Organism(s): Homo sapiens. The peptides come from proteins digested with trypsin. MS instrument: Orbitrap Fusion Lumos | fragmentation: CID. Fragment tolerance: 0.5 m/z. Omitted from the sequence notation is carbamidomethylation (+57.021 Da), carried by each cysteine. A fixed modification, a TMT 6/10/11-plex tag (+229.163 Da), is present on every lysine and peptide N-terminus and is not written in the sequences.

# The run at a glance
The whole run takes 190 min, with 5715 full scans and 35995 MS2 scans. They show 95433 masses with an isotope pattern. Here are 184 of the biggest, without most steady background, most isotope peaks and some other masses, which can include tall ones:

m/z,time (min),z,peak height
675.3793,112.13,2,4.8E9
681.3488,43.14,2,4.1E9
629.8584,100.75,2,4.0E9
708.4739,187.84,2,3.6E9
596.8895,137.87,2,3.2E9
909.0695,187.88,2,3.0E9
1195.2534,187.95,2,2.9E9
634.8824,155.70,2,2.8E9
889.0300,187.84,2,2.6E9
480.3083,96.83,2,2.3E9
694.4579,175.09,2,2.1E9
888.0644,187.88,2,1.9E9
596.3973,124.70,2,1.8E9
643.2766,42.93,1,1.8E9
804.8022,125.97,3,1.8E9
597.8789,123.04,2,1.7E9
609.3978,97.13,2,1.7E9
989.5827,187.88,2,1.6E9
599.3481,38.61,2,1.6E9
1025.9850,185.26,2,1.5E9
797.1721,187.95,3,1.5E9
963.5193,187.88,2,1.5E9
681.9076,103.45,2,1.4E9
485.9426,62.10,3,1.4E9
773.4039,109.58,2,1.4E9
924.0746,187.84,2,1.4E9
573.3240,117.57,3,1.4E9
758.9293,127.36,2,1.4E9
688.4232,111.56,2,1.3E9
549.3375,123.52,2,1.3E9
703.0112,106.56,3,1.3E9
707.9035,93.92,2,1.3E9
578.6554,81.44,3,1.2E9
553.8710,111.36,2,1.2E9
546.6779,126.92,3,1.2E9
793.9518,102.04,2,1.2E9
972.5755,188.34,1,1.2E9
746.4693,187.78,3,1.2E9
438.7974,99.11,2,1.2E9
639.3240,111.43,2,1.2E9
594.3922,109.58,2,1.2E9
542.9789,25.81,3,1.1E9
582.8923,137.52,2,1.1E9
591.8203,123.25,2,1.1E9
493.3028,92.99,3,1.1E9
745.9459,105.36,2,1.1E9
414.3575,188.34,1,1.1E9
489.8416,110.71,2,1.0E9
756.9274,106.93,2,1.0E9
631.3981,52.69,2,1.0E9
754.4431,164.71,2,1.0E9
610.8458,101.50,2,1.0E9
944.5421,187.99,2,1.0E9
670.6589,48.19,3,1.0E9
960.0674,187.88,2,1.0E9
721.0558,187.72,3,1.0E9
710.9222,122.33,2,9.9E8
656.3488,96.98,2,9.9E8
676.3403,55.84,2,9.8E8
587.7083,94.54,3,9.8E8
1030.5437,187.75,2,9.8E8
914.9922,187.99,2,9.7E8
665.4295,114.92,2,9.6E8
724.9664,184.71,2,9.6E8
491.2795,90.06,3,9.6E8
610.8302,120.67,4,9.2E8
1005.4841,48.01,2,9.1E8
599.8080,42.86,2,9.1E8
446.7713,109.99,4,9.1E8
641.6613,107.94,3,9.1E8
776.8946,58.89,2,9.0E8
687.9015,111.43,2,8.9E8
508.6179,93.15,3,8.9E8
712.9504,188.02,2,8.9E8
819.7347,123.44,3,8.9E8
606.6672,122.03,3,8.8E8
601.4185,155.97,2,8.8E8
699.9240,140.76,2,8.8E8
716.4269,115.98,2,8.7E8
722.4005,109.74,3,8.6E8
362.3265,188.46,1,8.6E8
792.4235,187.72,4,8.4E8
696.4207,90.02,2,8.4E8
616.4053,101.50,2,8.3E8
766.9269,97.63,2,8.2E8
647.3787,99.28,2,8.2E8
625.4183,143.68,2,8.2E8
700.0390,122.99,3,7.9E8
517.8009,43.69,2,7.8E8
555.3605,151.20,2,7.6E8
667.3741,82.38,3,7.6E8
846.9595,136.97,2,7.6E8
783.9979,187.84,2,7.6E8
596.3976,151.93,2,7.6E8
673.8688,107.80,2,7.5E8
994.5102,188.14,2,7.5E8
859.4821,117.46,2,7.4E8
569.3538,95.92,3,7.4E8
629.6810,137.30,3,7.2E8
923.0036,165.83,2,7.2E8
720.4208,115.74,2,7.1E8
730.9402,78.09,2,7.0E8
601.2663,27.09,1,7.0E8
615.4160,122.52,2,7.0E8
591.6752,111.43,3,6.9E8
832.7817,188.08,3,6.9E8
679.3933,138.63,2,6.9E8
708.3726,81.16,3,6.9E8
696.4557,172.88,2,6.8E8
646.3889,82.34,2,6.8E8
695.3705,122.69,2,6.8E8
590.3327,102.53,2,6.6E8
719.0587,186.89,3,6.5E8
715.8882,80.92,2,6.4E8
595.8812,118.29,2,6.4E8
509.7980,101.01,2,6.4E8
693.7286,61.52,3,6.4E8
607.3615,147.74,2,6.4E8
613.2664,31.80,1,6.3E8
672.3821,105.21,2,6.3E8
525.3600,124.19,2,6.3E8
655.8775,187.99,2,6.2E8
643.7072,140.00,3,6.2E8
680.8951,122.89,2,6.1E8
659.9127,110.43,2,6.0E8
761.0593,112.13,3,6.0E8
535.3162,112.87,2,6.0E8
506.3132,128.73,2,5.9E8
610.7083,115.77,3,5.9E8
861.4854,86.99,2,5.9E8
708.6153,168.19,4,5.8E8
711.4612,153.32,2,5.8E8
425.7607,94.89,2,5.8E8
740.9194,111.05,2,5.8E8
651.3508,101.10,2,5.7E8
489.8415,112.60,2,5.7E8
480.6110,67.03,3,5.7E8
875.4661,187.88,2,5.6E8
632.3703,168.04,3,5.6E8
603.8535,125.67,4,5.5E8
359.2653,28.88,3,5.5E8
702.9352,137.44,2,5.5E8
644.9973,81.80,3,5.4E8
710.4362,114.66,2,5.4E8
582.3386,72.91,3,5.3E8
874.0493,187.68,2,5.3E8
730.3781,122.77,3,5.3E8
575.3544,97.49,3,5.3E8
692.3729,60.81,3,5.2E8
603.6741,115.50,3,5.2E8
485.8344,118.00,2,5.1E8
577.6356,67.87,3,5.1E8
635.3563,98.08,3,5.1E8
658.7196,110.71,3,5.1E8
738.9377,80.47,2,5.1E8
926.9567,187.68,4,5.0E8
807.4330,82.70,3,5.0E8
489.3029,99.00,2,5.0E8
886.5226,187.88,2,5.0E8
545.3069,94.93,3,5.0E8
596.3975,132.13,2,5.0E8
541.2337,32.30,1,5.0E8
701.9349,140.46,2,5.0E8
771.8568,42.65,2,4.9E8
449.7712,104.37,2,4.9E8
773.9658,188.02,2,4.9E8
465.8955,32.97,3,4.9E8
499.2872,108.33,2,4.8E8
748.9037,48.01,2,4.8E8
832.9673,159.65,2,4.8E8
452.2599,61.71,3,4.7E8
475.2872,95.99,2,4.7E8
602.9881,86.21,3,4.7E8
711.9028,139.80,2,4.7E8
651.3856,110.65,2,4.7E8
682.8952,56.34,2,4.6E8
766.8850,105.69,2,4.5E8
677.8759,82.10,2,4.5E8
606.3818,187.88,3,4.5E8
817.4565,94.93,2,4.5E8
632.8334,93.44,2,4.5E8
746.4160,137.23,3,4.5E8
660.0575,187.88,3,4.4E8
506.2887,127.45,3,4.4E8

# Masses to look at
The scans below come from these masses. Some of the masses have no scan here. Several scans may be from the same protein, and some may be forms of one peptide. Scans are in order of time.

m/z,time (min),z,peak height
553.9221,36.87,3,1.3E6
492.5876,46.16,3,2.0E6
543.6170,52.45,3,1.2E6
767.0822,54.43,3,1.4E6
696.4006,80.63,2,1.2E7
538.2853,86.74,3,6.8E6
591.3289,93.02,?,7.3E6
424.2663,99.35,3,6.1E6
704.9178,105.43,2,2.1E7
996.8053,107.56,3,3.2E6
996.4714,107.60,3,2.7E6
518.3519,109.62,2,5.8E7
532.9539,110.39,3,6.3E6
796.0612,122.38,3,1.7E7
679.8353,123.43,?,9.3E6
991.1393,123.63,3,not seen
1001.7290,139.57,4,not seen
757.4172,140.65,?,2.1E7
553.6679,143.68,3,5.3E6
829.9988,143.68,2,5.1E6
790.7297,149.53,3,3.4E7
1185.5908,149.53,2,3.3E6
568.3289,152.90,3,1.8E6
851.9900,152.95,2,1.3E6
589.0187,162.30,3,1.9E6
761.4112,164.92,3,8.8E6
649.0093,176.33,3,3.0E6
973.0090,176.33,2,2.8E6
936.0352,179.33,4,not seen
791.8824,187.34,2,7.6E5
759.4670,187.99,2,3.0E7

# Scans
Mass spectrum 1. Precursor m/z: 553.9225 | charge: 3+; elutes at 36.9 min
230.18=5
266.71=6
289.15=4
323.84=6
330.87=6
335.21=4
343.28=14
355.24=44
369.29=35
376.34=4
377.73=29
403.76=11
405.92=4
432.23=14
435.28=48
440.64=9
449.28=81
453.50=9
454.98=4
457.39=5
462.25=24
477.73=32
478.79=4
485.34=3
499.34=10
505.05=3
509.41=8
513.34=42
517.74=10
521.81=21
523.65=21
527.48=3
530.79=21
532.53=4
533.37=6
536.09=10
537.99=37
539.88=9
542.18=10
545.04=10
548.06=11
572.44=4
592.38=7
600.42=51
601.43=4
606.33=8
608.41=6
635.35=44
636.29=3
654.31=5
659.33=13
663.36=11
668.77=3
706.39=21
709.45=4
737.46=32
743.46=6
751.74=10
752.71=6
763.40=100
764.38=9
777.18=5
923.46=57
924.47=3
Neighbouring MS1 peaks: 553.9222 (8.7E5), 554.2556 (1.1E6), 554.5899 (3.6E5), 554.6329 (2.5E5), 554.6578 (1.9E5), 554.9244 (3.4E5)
Sequence: IPCHCGAWNCR
Confidence: 99%
Competing matches: n/a
Assignments:
- 335.21: y2
- 343.28: b1
- 369.29: b4++
- 432.23: y3-NH3
- 449.28: y3
- 462.25: y7++
- 477.73: b6++
- 513.34: b7++
- 530.79: y8++
- 548.06: parent-H2O+++
- 572.44: a3
- 600.42: b3
- 601.43: b3 isotope
- 606.33: b8++
- 635.35: y4
- 636.29: y4 isotope
- 659.33: y10++
- 663.36: b9++
- 706.39: y5
- 709.45: a4
- 737.46: b4
- 743.46: b10++
- 763.40: y6
- 764.38: y6 isotope
- 923.46: y7
- 924.47: y7 isotope

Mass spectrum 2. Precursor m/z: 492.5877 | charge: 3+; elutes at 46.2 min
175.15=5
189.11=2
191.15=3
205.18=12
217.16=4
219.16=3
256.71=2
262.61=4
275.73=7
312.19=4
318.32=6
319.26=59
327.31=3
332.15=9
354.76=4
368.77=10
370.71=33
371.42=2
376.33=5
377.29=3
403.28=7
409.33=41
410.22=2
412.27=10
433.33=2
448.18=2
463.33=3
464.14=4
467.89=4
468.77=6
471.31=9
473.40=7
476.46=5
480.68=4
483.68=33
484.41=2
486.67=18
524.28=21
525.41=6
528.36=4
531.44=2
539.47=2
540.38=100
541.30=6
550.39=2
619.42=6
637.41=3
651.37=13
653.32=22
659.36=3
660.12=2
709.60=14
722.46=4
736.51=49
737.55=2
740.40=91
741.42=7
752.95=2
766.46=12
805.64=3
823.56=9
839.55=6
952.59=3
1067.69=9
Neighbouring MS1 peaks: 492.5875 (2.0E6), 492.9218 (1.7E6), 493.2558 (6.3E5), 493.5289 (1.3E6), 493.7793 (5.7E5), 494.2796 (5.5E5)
Sequence: FYPVSEDPHR
Confidence: 99%
Competing matches: n/a
Assignments:
- 175.15: y1
- 205.18: y3++
- 312.19: y2
- 319.26: b3++
- 327.31: y5++
- 368.77: b4++
- 370.71: y6++
- 403.28: b5-H2O++
- 409.33: y3
- 410.22: y3 isotope
- 412.27: b5++
- 468.77: y8++
- 486.67: parent-H2O+++
- 524.28: y4
- 540.38: b2
- 550.39: y9++
- 619.42: b3-H2O
- 637.41: b3
- 651.37: b9++
- 653.32: y5
- 736.51: b4
- 737.55: b4 isotope
- 740.40: y6
- 741.42: y6 isotope
- 823.56: b5
- 839.55: y7
- 952.59: b6
- 1067.69: b7

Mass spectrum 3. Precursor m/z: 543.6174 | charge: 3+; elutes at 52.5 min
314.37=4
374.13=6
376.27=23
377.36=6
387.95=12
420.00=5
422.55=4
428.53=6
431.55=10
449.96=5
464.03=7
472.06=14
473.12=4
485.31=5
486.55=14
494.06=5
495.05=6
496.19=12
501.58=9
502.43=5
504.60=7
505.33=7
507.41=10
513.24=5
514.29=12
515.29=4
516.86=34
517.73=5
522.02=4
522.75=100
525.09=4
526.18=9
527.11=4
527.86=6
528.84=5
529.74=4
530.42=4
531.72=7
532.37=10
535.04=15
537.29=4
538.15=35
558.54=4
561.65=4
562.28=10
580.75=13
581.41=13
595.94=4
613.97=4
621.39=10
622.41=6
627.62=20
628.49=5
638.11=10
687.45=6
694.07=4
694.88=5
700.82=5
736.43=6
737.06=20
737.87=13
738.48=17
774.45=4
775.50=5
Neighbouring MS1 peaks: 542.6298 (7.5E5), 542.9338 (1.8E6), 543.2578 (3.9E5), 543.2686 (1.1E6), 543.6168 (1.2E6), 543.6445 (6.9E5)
Sequence: M[+15.9949]HIFSM[+15.9949]NMK
Confidence: 99%
Competing matches: n/a
Assignments:
- 376.27: y1
- 387.95: b4++
- 431.55: b5++
- 507.41: y2
- 514.29: b2
- 515.29: b2 isotope
- 621.39: y3
- 774.45: b4

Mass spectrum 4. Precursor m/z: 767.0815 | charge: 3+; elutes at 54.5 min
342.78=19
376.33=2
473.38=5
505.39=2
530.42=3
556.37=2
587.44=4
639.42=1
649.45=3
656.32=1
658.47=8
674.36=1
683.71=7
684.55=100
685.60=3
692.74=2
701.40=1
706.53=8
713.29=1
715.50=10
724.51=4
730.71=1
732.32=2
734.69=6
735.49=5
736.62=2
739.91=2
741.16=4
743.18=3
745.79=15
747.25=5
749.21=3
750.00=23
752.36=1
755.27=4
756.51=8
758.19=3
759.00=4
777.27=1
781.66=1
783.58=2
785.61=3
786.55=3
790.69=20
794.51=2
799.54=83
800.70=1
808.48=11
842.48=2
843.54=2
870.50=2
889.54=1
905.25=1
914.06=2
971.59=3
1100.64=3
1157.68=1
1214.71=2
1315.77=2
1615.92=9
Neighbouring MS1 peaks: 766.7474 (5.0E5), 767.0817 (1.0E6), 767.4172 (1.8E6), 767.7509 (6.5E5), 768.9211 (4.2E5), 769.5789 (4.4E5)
Sequence: PTQSISQENTNSVPGGPK
Confidence: 99%
Competing matches: n/a
Assignments:
- 342.78: y5++
- 376.33: y1
- 473.38: y2
- 530.42: y3
- 556.37: b3
- 587.44: y4
- 649.45: b10-H2O++
- 658.47: b10++
- 684.55: y5
- 685.60: y5 isotope
- 706.53: b11-H2O++
- 715.50: b11++
- 750.00: b12-H2O++
- 756.51: b5
- 759.00: b12++
- 783.58: y6
- 799.54: b13-H2O++
- 808.48: b13++
- 870.50: y7
- 914.06: b16++
- 971.59: b7
- 1100.64: b8
- 1214.71: b9
- 1315.77: b10
- 1615.92: b13

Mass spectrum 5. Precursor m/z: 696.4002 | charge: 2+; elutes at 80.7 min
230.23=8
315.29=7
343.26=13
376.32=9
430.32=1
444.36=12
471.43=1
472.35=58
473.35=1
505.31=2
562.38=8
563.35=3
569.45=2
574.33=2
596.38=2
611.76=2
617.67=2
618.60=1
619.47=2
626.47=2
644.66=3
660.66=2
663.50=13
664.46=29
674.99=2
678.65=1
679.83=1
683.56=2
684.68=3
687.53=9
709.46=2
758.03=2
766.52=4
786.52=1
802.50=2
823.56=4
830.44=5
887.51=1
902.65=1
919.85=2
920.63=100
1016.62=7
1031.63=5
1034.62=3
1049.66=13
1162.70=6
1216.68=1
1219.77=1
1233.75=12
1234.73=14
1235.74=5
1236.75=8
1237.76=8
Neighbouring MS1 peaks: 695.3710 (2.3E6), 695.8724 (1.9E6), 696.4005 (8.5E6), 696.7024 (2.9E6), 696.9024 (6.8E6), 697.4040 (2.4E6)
Sequence: LEPGGFGEK
Confidence: 99%
Competing matches: n/a
Assignments:
- 315.29: a1
- 343.26: b1
- 376.32: y1
- 444.36: a2
- 472.35: b2
- 473.35: b2 isotope
- 562.38: y3
- 563.35: y3 isotope
- 569.45: b3
- 626.47: b4
- 687.53: parent-H2O++
- 709.46: y4
- 766.52: y5
- 823.56: y6
- 830.44: b6
- 887.51: b7
- 920.63: y7
- 1016.62: b8
- 1031.63: y8-H2O
- 1049.66: y8

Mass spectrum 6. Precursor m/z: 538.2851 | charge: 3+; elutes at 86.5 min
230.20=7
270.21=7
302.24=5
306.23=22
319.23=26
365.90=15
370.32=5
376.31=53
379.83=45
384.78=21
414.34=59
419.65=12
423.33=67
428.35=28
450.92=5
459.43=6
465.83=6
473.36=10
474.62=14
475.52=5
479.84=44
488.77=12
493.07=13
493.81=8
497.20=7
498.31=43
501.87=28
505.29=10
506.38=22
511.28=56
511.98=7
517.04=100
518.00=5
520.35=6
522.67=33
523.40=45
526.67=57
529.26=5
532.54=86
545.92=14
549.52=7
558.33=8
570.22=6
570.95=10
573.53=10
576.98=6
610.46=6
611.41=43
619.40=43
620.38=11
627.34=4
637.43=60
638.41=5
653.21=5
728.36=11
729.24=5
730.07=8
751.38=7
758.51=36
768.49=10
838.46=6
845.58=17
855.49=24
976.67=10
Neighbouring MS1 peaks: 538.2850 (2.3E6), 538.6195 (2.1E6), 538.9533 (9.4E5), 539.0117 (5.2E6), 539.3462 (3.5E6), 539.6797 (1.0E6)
Relative to scan 3, the neutral mass is about 16.00 Da lighter. The peaks in common include scan 3's y1. Shifted by that mass, divided by the ion's charge: scan 3's b2 to 498.31, b4 to 758.51, b4++ to 379.83, b5++ to 423.33.
Sequence: MHIFSMNM[+15.9949]K
Confidence: 99%
Competing matches: n/a
Assignments:
- 306.23: b3++
- 319.23: y3++
- 376.31: y1
- 379.83: b4++
- 384.78: y4++
- 414.34: b5-H2O++
- 423.33: b5++
- 428.35: y5++
- 479.84: b6-H2O++
- 488.77: b6++
- 498.31: b2
- 501.87: y6++
- 505.29: y2-H2O
- 506.38: y2-NH3
- 523.40: y2
- 532.54: parent-H2O+++
- 545.92: b7++
- 558.33: y7++
- 610.46: b8-H2O++
- 611.41: b3
- 619.40: b8++ or y3-H2O
- 637.43: y3
- 638.41: y3 isotope
- 758.51: b4
- 768.49: y4
- 838.46: y5-NH3
- 845.58: b5
- 855.49: y5
- 976.67: b6

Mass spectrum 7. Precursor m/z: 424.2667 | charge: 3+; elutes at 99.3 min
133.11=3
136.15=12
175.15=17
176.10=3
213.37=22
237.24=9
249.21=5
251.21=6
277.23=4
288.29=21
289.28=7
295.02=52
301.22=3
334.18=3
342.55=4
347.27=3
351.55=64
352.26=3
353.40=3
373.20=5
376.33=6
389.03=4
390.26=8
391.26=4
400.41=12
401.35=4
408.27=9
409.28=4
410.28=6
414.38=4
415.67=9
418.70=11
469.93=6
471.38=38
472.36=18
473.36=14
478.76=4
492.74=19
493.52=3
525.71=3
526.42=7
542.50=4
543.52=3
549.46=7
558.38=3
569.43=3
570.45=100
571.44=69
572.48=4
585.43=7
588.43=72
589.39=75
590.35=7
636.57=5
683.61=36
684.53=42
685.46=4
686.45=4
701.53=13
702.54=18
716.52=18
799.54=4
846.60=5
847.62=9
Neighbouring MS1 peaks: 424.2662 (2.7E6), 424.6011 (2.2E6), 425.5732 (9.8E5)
Sequence: ALGVLYHLR
Confidence: 99%
Competing matches: n/a
Assignments:
- 136.15: Imm-Y
- 175.15: y1
- 213.37: y3++
- 288.29: y2
- 295.02: y4++
- 301.22: b1
- 351.55: y5++
- 408.27: y3-NH3
- 414.38: b2
- 418.70: parent-H2O+++
- 471.38: b3
- 492.74: b7++
- 570.45: b4
- 588.43: y4
- 683.61: b5
- 701.53: y5
- 846.60: b6

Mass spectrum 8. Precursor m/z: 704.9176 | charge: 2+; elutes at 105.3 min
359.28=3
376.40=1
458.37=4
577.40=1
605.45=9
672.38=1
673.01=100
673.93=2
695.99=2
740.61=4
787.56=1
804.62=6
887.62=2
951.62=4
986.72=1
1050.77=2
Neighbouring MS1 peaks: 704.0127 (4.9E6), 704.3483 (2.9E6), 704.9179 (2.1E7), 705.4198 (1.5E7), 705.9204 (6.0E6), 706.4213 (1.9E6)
Sequence: EVFPIM[+15.9949]AK
Confidence: 99%
Competing matches: n/a
Assignments:
- 359.28: b1
- 376.40: y1
- 458.37: b2
- 605.45: b3
- 695.99: parent-H2O++
- 804.62: y5
- 951.62: y6

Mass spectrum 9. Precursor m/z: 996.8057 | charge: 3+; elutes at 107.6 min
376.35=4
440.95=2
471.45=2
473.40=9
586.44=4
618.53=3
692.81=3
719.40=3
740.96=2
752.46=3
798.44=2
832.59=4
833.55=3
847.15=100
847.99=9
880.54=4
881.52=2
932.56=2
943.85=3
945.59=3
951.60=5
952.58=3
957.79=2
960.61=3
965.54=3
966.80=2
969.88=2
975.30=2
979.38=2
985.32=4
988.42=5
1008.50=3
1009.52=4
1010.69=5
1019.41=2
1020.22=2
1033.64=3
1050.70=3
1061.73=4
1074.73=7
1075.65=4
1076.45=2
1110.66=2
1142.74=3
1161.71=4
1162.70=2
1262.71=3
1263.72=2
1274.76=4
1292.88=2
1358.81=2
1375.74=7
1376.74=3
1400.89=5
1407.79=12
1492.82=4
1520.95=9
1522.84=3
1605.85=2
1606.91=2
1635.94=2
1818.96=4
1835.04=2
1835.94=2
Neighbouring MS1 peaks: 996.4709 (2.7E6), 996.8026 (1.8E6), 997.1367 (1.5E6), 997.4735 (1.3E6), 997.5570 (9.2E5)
Sequence: EALDSSLESTLDNSCQGAQM[+15.9949]DNK with an M+1 precursor
Confidence: 95%
Competing matches: n/a
Assignments:
- 376.35: y1
- 440.95: y5++
- 473.40: y2-NH3 or b7++
- 752.46: y4
- 832.59: b6
- 833.55: b6 isotope
- 880.54: y5
- 881.52: y5 isotope
- 945.59: b7
- 951.60: y6
- 952.58: y6 isotope
- 1008.50: y7
- 1074.73: b8
- 1075.65: b8 isotope
- 1161.71: b9
- 1162.70: b9 isotope
- 1262.71: b10
- 1263.72: b10 isotope
- 1375.74: b11
- 1376.74: b11 isotope

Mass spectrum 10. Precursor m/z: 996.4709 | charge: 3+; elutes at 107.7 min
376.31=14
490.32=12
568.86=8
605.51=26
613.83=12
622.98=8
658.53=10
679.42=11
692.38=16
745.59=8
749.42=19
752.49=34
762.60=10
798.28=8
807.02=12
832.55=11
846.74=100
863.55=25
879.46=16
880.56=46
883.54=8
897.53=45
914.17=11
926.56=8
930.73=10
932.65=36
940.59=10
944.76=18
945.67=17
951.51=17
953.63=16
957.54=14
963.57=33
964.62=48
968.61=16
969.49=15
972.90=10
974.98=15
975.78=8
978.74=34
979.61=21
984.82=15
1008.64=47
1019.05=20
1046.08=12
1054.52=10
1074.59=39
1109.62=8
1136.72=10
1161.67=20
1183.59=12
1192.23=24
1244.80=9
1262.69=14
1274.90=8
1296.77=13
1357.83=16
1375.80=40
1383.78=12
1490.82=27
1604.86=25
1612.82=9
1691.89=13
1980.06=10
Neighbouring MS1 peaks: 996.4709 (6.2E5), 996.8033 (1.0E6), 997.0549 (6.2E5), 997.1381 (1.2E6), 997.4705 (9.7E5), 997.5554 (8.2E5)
Sequence: EALDSSLESTLDNSCQGAQM[+15.9949]DNK
Confidence: 99%
Competing matches: n/a
Assignments:
- 376.31: y1
- 490.32: y2
- 568.86: y8++
- 605.51: y3
- 658.53: b4
- 679.42: b11-H2O++
- 692.38: y10++
- 745.59: b5
- 749.42: y11++
- 752.49: y4
- 807.02: y12++
- 832.55: b6
- 846.74: b14++
- 863.55: y13++ or y5-NH3
- 880.56: y5
- 914.17: y14++
- 926.56: b15++
- 951.51: y6
- 957.54: y15++
- 1008.64: y7
- 1019.05: b17++
- 1054.52: b18++
- 1074.59: b8
- 1109.62: b19-H2O++
- 1136.72: y8
- 1161.67: b9
- 1192.23: b20++
- 1244.80: b10-H2O
- 1262.69: b10
- 1296.77: y9
- 1357.83: b11-H2O
- 1375.80: b11
- 1383.78: y10
- 1490.82: b12
- 1604.86: b13
- 1612.82: y12
- 1691.89: b14
- 1980.06: b16

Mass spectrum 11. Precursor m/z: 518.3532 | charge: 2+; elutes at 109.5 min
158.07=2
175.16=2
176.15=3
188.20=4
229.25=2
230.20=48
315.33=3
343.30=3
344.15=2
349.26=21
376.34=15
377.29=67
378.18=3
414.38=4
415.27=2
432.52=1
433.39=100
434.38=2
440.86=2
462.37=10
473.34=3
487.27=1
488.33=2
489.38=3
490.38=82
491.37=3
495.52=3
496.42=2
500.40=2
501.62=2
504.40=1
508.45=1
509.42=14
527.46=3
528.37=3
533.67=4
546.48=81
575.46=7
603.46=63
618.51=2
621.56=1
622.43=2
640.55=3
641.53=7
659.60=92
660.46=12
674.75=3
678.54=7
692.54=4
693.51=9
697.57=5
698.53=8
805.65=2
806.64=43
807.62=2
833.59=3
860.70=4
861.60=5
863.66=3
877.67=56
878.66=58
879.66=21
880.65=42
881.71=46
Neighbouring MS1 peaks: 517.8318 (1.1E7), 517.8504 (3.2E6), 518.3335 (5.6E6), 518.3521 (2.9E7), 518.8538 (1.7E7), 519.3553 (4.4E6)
Sequence: unidentified

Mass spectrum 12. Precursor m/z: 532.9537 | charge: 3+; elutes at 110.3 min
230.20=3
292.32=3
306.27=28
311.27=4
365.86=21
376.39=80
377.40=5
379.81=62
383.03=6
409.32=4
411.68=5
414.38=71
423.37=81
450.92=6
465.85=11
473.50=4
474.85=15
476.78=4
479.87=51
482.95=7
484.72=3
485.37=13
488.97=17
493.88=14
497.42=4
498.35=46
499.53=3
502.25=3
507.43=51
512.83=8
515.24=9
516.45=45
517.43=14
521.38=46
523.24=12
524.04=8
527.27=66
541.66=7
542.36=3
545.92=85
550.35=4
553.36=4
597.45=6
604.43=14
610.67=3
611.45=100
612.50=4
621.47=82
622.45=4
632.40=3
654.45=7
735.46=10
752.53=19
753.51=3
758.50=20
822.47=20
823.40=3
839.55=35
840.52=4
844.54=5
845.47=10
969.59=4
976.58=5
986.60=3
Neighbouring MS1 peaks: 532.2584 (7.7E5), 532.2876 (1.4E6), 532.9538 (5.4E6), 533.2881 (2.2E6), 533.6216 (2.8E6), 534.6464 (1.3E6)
Relative to scan 6, this peptide measures about 15.99 Da lighter. Shared peaks include scan 6's b4, b4++, b5, b5++, b6, b6++, b7++ and y1. Moved by the same mass, divided by the ion's charge: that scan's y2 to 507.43, y3 to 621.47, y3++ to 311.27, y4 to 752.53, y5 to 839.55.
Sequence: MHIFSMNMK
Confidence: 99%
Competing matches: n/a
Assignments:
- 306.27: b3++
- 311.27: y3++
- 376.39: y1
- 377.40: y1 isotope
- 379.81: b4++
- 414.38: b5-H2O++
- 423.37: b5++
- 479.87: b6-H2O++
- 488.97: b6++
- 493.88: y6++
- 498.35: b2
- 499.53: b2 isotope
- 507.43: y2
- 527.27: parent-H2O+++
- 545.92: b7++
- 550.35: y7++
- 604.43: y3-NH3
- 611.45: b3 or b8++
- 621.47: y3
- 622.45: y3 isotope
- 735.46: y4-NH3
- 752.53: y4
- 753.51: y4 isotope
- 758.50: b4
- 822.47: y5-NH3
- 823.40: y5-NH3 isotope
- 839.55: y5
- 840.52: y5 isotope
- 845.47: b5
- 969.59: y6-NH3
- 976.58: b6
- 986.60: y6

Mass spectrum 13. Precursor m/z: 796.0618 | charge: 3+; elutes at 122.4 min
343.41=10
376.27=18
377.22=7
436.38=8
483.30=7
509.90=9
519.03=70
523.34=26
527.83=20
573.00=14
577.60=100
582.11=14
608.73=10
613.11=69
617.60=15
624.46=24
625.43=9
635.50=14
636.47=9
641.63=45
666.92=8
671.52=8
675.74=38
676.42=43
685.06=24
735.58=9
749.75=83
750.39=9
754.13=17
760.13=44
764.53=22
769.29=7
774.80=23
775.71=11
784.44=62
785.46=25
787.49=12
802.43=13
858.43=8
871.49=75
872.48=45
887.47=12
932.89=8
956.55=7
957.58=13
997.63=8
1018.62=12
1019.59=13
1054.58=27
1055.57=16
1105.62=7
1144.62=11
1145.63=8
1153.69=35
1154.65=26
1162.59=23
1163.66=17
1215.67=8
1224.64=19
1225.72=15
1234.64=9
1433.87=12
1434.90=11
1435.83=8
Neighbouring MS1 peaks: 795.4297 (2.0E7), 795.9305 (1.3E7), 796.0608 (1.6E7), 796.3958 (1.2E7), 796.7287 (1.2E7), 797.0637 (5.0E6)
Sequence: LPDDDPTAVAGSFSCTM[+15.9949]K
Confidence: 99%
Competing matches: n/a
Assignments:
- 343.41: b1
- 376.27: y1
- 436.38: y5++
- 509.90: y6++
- 523.34: y2
- 527.83: b8++
- 577.60: b9++
- 582.11: y8++
- 613.11: b10++
- 617.60: y9++
- 624.46: y3
- 625.43: y3 isotope
- 641.63: b11++
- 666.92: y10++
- 675.74: b12-H2O++
- 685.06: b12++
- 749.75: b13-H2O++
- 784.44: y4
- 871.49: y5
- 872.48: y5 isotope
- 932.89: b16++
- 1018.62: y6
- 1054.58: b8
- 1055.57: b8 isotope
- 1105.62: y7
- 1144.62: y8-H2O
- 1153.69: b9
- 1154.65: b9 isotope
- 1162.59: y8
- 1163.66: y8 isotope
- 1224.64: b10
- 1225.72: b10 isotope

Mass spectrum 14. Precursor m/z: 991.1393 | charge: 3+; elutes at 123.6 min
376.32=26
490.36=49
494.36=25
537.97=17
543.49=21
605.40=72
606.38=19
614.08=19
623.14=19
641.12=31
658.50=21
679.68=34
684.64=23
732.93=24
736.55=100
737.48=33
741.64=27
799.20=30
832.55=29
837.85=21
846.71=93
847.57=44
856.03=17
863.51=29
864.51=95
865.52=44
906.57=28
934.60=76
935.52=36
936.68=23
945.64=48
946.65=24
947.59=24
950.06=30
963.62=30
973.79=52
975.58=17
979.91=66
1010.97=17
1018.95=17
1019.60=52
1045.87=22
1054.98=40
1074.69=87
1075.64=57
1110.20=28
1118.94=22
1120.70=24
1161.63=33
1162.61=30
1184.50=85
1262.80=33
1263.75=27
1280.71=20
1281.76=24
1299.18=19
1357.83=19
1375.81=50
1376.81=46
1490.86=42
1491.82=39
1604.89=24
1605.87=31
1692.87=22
Compared with scan 10, the neutral mass is about 15.99 Da lighter. Shared peaks include that scan's b12, b13, b14++, b17++, b18++, y1, y2 and y3. Moved by the same mass, divided by the ion's charge: scan 10's b20++ to 1184.50, y4 to 736.55, y5 to 864.51, y6 to 935.52, y8 to 1120.70.
Sequence: EALDSSLESTLDNSCQGAQMDNK
Confidence: 99%
Competing matches: n/a
Assignments:
- 376.32: y1
- 490.36: y2
- 537.97: b8++
- 543.49: b3
- 605.40: y3
- 606.38: y3 isotope
- 641.12: y9++
- 658.50: b4
- 679.68: b11-H2O++
- 684.64: y10++
- 736.55: y4
- 737.48: y4 isotope
- 741.64: y11++
- 799.20: y12++
- 832.55: b6
- 846.71: b14++
- 864.51: y5
- 865.52: y5 isotope
- 935.52: y6
- 936.68: y6 isotope
- 945.64: b7
- 946.65: b7 isotope
- 975.58: y7-NH3
- 1018.95: b17++
- 1054.98: b18++
- 1074.69: b8
- 1075.64: b8 isotope
- 1118.94: b19++
- 1120.70: y8
- 1161.63: b9
- 1162.61: b9 isotope
- 1184.50: b20++
- 1262.80: b10
- 1263.75: b10 isotope
- 1280.71: y9
- 1357.83: b11-H2O
- 1375.81: b11
- 1376.81: b11 isotope
- 1490.86: b12
- 1491.82: b12 isotope
- 1604.89: b13
- 1692.87: y13-NH3

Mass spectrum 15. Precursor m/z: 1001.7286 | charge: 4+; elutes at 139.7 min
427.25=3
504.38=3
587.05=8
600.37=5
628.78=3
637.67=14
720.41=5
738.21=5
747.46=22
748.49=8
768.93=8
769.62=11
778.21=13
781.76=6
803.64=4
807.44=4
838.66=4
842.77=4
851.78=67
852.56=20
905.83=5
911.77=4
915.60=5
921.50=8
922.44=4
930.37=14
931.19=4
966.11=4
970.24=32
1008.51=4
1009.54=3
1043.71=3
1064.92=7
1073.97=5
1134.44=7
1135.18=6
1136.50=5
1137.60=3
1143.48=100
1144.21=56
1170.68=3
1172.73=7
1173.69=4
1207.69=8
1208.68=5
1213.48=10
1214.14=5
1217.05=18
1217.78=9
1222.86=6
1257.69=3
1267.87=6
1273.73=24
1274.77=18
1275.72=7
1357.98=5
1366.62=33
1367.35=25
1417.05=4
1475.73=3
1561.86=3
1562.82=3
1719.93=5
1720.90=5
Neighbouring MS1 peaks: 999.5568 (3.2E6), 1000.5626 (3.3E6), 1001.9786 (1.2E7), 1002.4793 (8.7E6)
Sequence: GSPEFPAQETPTTFPEEAPTVSPAVAQSNSSEEEAR
Confidence: 99%
Competing matches: n/a
Assignments:
- 504.38: y4
- 600.37: b4
- 637.67: b10++
- 720.41: y6
- 747.46: b5
- 748.49: b5 isotope
- 807.44: y7
- 915.60: b7
- 921.50: y8
- 922.44: y8 isotope
- 930.37: y18++
- 1008.51: y9
- 1043.71: b8
- 1136.50: y10
- 1137.60: y10 isotope
- 1143.48: y22++
- 1207.69: y11
- 1208.68: y11 isotope
- 1213.48: b21-H2O++
- 1217.05: y23++
- 1273.73: b10
- 1274.77: b10 isotope
- 1366.62: y26++
- 1561.86: y15
- 1562.82: y15 isotope
- 1719.93: b14
- 1720.90: b14 isotope

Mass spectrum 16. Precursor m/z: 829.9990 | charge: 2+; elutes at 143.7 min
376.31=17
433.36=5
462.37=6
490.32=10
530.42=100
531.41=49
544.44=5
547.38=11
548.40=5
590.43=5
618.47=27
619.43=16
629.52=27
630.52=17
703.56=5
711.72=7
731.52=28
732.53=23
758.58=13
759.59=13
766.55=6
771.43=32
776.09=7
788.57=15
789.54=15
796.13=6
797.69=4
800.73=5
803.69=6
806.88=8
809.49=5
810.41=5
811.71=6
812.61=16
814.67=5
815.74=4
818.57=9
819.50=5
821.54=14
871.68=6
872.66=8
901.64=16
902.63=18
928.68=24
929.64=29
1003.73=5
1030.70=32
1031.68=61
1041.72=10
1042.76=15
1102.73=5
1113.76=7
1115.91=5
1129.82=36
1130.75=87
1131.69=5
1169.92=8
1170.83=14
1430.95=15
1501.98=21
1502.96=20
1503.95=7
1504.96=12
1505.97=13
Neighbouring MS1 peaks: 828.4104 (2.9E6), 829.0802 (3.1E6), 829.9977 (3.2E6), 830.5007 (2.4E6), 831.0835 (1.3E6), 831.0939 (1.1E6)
Sequence: PYGALGLEVPGK
Confidence: 99%
Competing matches: n/a
Assignments:
- 376.31: y1
- 433.36: y2
- 462.37: a2
- 490.32: b2
- 530.42: y3
- 547.38: b3
- 548.40: b3 isotope
- 590.43: a4
- 618.47: b4
- 629.52: y4
- 703.56: a5
- 731.52: b5
- 758.58: y5
- 788.57: b6
- 871.68: y6
- 901.64: b7
- 928.68: y7
- 1030.70: b8
- 1041.72: y8
- 1129.82: b9
- 1169.92: y10

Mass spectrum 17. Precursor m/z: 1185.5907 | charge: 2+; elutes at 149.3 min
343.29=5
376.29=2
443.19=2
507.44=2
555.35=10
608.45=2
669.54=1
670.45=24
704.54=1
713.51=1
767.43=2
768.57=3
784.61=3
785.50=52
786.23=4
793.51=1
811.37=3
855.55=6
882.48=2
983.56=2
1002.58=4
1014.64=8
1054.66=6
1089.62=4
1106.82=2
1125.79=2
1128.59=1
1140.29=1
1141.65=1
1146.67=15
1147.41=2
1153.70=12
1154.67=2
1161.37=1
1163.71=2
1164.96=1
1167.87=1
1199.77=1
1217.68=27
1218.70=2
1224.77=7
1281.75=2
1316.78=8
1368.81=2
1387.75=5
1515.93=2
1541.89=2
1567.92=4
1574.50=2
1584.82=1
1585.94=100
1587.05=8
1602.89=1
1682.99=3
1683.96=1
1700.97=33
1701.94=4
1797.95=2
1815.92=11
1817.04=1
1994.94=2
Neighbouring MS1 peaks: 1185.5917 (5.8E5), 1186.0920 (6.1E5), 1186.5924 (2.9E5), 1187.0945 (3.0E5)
Compared with scan 13, this peptide measures about 16.00 Da lighter. The peaks in common include that scan's b1, b8, b9, b10 and y1. Shifted by that mass: scan 13's y2 to 507.44, y3 to 608.45, y4 to 768.57, y5 to 855.55, y6 to 1002.58.
Sequence: LPDDDPTAVAGSFSCTMK
Confidence: 99%
Competing matches: n/a
Assignments:
- 343.29: b1
- 376.29: y1
- 507.44: y2
- 555.35: b3
- 608.45: y3
- 670.45: b4
- 767.43: b5-H2O
- 768.57: y4
- 784.61: y13-H2O++
- 785.50: b5
- 855.55: y5
- 882.48: b6
- 983.56: b7
- 1002.58: y6
- 1014.64: y17++
- 1054.66: b8
- 1089.62: y7
- 1146.67: y8
- 1153.70: b9
- 1154.67: b9 isotope
- 1217.68: y9
- 1218.70: y9 isotope
- 1224.77: b10
- 1281.75: b11
- 1316.78: y10
- 1368.81: b12
- 1387.75: y11
- 1567.92: y13-H2O
- 1585.94: y13
- 1587.05: y13 isotope
- 1602.89: b14
- 1682.99: y14-H2O
- 1700.97: y14
- 1701.94: y14 isotope
- 1797.95: y15-H2O
- 1815.92: y15
- 1817.04: y15 isotope

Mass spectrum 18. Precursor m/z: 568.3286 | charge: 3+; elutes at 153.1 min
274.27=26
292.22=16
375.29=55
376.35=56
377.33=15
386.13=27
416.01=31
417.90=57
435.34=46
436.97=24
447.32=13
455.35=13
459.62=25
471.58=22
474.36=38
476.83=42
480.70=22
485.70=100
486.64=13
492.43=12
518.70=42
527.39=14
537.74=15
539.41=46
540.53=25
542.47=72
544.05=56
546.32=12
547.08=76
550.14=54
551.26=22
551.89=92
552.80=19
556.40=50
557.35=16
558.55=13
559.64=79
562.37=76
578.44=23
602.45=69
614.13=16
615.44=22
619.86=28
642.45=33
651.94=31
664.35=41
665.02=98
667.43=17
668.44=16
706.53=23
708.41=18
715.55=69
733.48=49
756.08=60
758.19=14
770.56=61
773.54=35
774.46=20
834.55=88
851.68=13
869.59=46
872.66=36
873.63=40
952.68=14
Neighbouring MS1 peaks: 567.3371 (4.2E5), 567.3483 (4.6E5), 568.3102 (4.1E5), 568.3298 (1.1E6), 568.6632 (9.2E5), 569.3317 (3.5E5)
Sequence: LALADGVTMQVTVR
Confidence: 99%
Competing matches: n/a
Assignments:
- 274.27: y2
- 375.29: y3
- 417.90: y7++
- 435.34: b7++
- 474.36: y4
- 527.39: b3
- 562.37: parent-H2O+++
- 602.45: y5
- 615.44: b10++
- 665.02: b11++
- 706.53: b12-H2O++
- 715.55: b12++
- 733.48: y6
- 770.56: b6
- 834.55: y7
- 869.59: b7
- 952.68: b8-H2O

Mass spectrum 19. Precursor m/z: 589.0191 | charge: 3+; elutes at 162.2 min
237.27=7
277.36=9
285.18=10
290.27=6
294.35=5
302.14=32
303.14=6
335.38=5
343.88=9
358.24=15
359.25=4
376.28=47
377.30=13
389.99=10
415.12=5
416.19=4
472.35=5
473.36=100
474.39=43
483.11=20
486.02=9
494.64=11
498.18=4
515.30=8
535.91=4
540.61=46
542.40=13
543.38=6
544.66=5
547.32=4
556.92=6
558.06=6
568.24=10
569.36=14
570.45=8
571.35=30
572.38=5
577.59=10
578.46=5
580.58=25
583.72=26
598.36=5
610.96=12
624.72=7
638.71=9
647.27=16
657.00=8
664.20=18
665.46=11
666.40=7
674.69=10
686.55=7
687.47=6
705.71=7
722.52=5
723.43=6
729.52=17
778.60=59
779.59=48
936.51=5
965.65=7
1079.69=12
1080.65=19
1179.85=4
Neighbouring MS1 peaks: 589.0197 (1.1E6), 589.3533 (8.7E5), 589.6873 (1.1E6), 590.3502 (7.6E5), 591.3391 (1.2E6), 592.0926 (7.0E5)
Sequence: QPPLIWDVNPK
Confidence: 99%
Competing matches: n/a
Assignments:
- 237.27: y2++
- 294.35: y3++
- 343.88: y4++
- 358.24: b1
- 376.28: y1
- 377.30: y1 isotope
- 389.99: b5++
- 473.36: y2
- 474.39: y2 isotope
- 483.11: b6++
- 494.64: y6++
- 540.61: b7++
- 569.36: y3-H2O
- 598.36: y8-H2O++
- 665.46: b4
- 778.60: b5
- 1079.69: b7

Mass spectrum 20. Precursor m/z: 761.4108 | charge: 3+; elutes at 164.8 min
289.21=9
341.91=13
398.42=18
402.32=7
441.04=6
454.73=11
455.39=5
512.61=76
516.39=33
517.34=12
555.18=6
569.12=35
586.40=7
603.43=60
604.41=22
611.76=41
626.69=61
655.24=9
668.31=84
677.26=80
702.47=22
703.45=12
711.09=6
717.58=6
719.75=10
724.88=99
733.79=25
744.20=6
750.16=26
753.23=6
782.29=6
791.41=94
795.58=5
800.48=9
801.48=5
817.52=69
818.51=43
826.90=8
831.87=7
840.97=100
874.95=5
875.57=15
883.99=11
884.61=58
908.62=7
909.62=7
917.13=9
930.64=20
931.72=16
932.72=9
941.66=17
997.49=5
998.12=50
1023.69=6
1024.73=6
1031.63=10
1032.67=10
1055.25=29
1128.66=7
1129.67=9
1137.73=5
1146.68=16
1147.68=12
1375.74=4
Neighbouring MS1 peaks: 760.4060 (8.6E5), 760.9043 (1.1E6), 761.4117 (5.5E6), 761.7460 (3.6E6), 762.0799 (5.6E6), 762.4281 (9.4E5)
Sequence: SHIDLIDLDTIDVSNLNR
Confidence: 99%
Competing matches: n/a
Assignments:
- 289.21: y2
- 341.91: b4++
- 398.42: b5++
- 402.32: y3
- 454.73: b6++
- 512.61: b7++
- 516.39: y4
- 517.34: y4 isotope
- 569.12: b8++
- 586.40: y5-NH3
- 603.43: y5
- 604.41: y5 isotope
- 626.69: b9++
- 677.26: b10++
- 702.47: y6
- 703.45: y6 isotope
- 733.79: b11++
- 791.41: b12++
- 795.58: b5
- 800.48: y7-NH3
- 801.48: y7-NH3 isotope
- 817.52: y7
- 818.51: y7 isotope
- 883.99: b14++
- 908.62: b6
- 930.64: y8
- 997.49: b16++
- 1023.69: b7
- 1031.63: y9
- 1128.66: y10-H2O
- 1129.67: y10-NH3
- 1146.68: y10
- 1147.68: y10 isotope

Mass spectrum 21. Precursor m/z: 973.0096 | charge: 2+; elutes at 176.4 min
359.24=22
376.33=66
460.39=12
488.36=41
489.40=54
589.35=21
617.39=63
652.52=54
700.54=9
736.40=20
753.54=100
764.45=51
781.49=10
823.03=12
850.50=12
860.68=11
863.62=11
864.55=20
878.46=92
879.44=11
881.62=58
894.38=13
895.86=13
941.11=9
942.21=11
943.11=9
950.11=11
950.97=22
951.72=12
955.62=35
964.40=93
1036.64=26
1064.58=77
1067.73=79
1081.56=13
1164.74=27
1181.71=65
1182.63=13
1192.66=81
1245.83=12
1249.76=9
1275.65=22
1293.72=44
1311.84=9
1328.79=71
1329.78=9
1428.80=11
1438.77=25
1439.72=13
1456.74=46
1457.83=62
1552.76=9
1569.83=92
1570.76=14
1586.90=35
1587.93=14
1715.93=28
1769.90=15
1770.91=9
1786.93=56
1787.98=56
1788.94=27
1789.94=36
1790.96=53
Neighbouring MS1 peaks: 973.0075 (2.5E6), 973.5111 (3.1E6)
Sequence: EEEFNWQTYLK
Confidence: 99%
Competing matches: n/a
Assignments:
- 359.24: b1
- 376.33: y1
- 460.39: a2
- 488.36: b2
- 489.40: y2
- 589.35: a3
- 617.39: b3
- 652.52: y3
- 736.40: a4
- 753.54: y4
- 764.45: b4
- 850.50: a5
- 863.62: y5-H2O
- 864.55: y5-NH3
- 878.46: b5
- 879.44: b5 isotope
- 881.62: y5
- 964.40: parent-H2O++
- 1064.58: b6
- 1067.73: y6
- 1164.74: y7-NH3
- 1181.71: y7
- 1182.63: y7 isotope
- 1192.66: b7
- 1275.65: b8-H2O
- 1293.72: b8
- 1311.84: y8-NH3
- 1328.79: y8
- 1329.78: y8 isotope
- 1438.77: b9-H2O
- 1456.74: b9
- 1457.83: y9
- 1552.76: b10-NH3
- 1569.83: b10
- 1570.76: b10 isotope
- 1586.90: y10
- 1587.93: y10 isotope

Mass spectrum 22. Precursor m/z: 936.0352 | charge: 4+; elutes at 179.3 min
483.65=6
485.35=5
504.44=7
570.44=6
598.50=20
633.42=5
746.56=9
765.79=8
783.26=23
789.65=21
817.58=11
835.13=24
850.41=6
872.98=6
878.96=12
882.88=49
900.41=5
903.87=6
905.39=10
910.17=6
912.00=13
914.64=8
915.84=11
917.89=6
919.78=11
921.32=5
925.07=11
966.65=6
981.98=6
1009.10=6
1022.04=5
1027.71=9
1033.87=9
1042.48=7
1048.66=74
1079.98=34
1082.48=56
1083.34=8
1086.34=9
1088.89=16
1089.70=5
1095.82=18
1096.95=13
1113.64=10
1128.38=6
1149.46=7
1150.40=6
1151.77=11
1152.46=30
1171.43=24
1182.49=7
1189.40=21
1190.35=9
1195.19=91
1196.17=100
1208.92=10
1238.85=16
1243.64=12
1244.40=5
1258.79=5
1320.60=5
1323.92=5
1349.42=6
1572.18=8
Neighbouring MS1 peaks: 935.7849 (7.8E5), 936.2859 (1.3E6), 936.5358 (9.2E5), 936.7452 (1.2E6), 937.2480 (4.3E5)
Sequence: GPTLPTGLELVNRPPSSTELGRPNPLALEAGK with an M+1 precursor
Confidence: 98%
Competing matches: n/a
Assignments:
- 485.35: b3
- 504.44: y3
- 570.44: a4
- 598.50: b4
- 633.42: y4
- 746.56: y5
- 783.26: y13++
- 789.65: b13++
- 817.58: y6
- 835.13: b22+++
- 882.88: y23+++
- 905.39: b24+++
- 921.32: b16-H2O++
- 966.65: b8
- 1027.71: y8
- 1033.87: y18++
- 1048.66: y28+++
- 1079.98: b29+++ or b19-H2O++
- 1082.48: y19++
- 1086.34: y29+++
- 1088.89: b19++
- 1095.82: b9
- 1096.95: b9 isotope
- 1152.46: y31+++
- 1238.85: y10
- 1572.18: y28++

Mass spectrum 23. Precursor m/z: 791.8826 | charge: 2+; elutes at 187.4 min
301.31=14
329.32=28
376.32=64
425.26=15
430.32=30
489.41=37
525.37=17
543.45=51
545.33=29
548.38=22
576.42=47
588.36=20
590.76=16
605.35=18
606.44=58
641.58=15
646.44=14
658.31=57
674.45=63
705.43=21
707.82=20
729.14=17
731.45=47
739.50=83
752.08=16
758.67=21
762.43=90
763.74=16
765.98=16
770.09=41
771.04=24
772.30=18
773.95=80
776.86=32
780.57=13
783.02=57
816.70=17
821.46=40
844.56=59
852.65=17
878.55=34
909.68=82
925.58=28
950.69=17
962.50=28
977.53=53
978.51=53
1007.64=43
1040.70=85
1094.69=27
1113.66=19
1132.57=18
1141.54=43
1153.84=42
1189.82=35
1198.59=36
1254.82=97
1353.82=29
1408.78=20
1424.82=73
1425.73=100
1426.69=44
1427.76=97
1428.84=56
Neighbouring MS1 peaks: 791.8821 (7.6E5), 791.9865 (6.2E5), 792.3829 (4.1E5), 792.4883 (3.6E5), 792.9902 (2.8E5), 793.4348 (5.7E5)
Sequence: no reliable match

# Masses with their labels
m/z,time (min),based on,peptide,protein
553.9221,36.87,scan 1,IPCHCGAWNCR,KMT2D
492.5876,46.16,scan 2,FYPVSEDPHR,KMT2D
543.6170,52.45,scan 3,M[+15.9949]HIFSM[+15.9949]NMK,UBA2
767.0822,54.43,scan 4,PTQSISQENTNSVPGGPK,PRRC2B
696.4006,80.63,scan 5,LEPGGFGEK,PRRC2B
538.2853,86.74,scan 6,MHIFSMNM[+15.9949]K,UBA2
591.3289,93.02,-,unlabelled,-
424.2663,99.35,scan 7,ALGVLYHLR,COPG2
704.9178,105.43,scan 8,EVFPIM[+15.9949]AK,GMPPB
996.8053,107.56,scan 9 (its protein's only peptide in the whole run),EALDSSLESTLDNSCQGAQM[+15.9949]DNK with an M+1 precursor,NCOA7 (rests on one peptide)
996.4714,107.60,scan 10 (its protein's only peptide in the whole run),EALDSSLESTLDNSCQGAQM[+15.9949]DNK,NCOA7 (rests on one peptide)
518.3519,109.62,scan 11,unlabelled,-
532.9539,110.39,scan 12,MHIFSMNMK,UBA2
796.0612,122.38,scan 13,LPDDDPTAVAGSFSCTM[+15.9949]K,COPG2
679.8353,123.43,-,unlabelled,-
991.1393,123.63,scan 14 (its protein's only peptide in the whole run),EALDSSLESTLDNSCQGAQMDNK,NCOA7 (rests on one peptide)
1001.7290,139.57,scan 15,GSPEFPAQETPTTFPEEAPTVSPAVAQSNSSEEEAR,PRRC2B
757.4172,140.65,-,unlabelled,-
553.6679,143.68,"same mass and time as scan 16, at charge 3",PYGALGLEVPGK,KMT2D
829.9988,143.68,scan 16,PYGALGLEVPGK,KMT2D
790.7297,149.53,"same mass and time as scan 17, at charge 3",LPDDDPTAVAGSFSCTMK,COPG2
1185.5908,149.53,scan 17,LPDDDPTAVAGSFSCTMK,COPG2
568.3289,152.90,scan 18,LALADGVTMQVTVR,COPG2
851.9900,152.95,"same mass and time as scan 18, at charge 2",LALADGVTMQVTVR,COPG2
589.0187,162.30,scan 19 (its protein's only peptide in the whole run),QPPLIWDVNPK,ST3GAL4 (rests on one peptide)
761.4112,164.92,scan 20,SHIDLIDLDTIDVSNLNR,UBA2
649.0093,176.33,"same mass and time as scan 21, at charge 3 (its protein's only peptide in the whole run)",EEEFNWQTYLK,L3MBTL3 (rests on one peptide)
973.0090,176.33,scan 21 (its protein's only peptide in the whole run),EEEFNWQTYLK,L3MBTL3 (rests on one peptide)
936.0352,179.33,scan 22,GPTLPTGLELVNRPPSSTELGRPNPLALEAGK with an M+1 precursor,KMT2D
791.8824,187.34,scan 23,unlabelled,-
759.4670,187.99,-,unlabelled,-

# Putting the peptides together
- Scans 1, 2, 16 and 22: 4 peptides of Histone-lysine N-methyltransferase 2D (KMT2D, O14686). These scans cover residues 2906-2915, 2954-2985, 4757-4768 and 5523-5533 of its 5537 residues.
- Scans 3, 6, 12 and 20: 2 peptides of SUMO-activating enzyme subunit 2 (UBA2, Q9UBT2). These scans cover residues 42-59 and 363-371 of its 640 residues.
- Scans 4, 5 and 15: 3 peptides of Protein PRRC2B (PRRC2B, Q5JSZ5). These scans cover residues 125-142, 574-609 and 1435-1443 of its 2229 residues.
- Scans 7, 13, 17 and 18: 3 peptides of Coatomer subunit gamma-2 (COPG2, Q9UBF2). These scans cover residues 196-204, 709-726 and 843-856 of its 871 residues.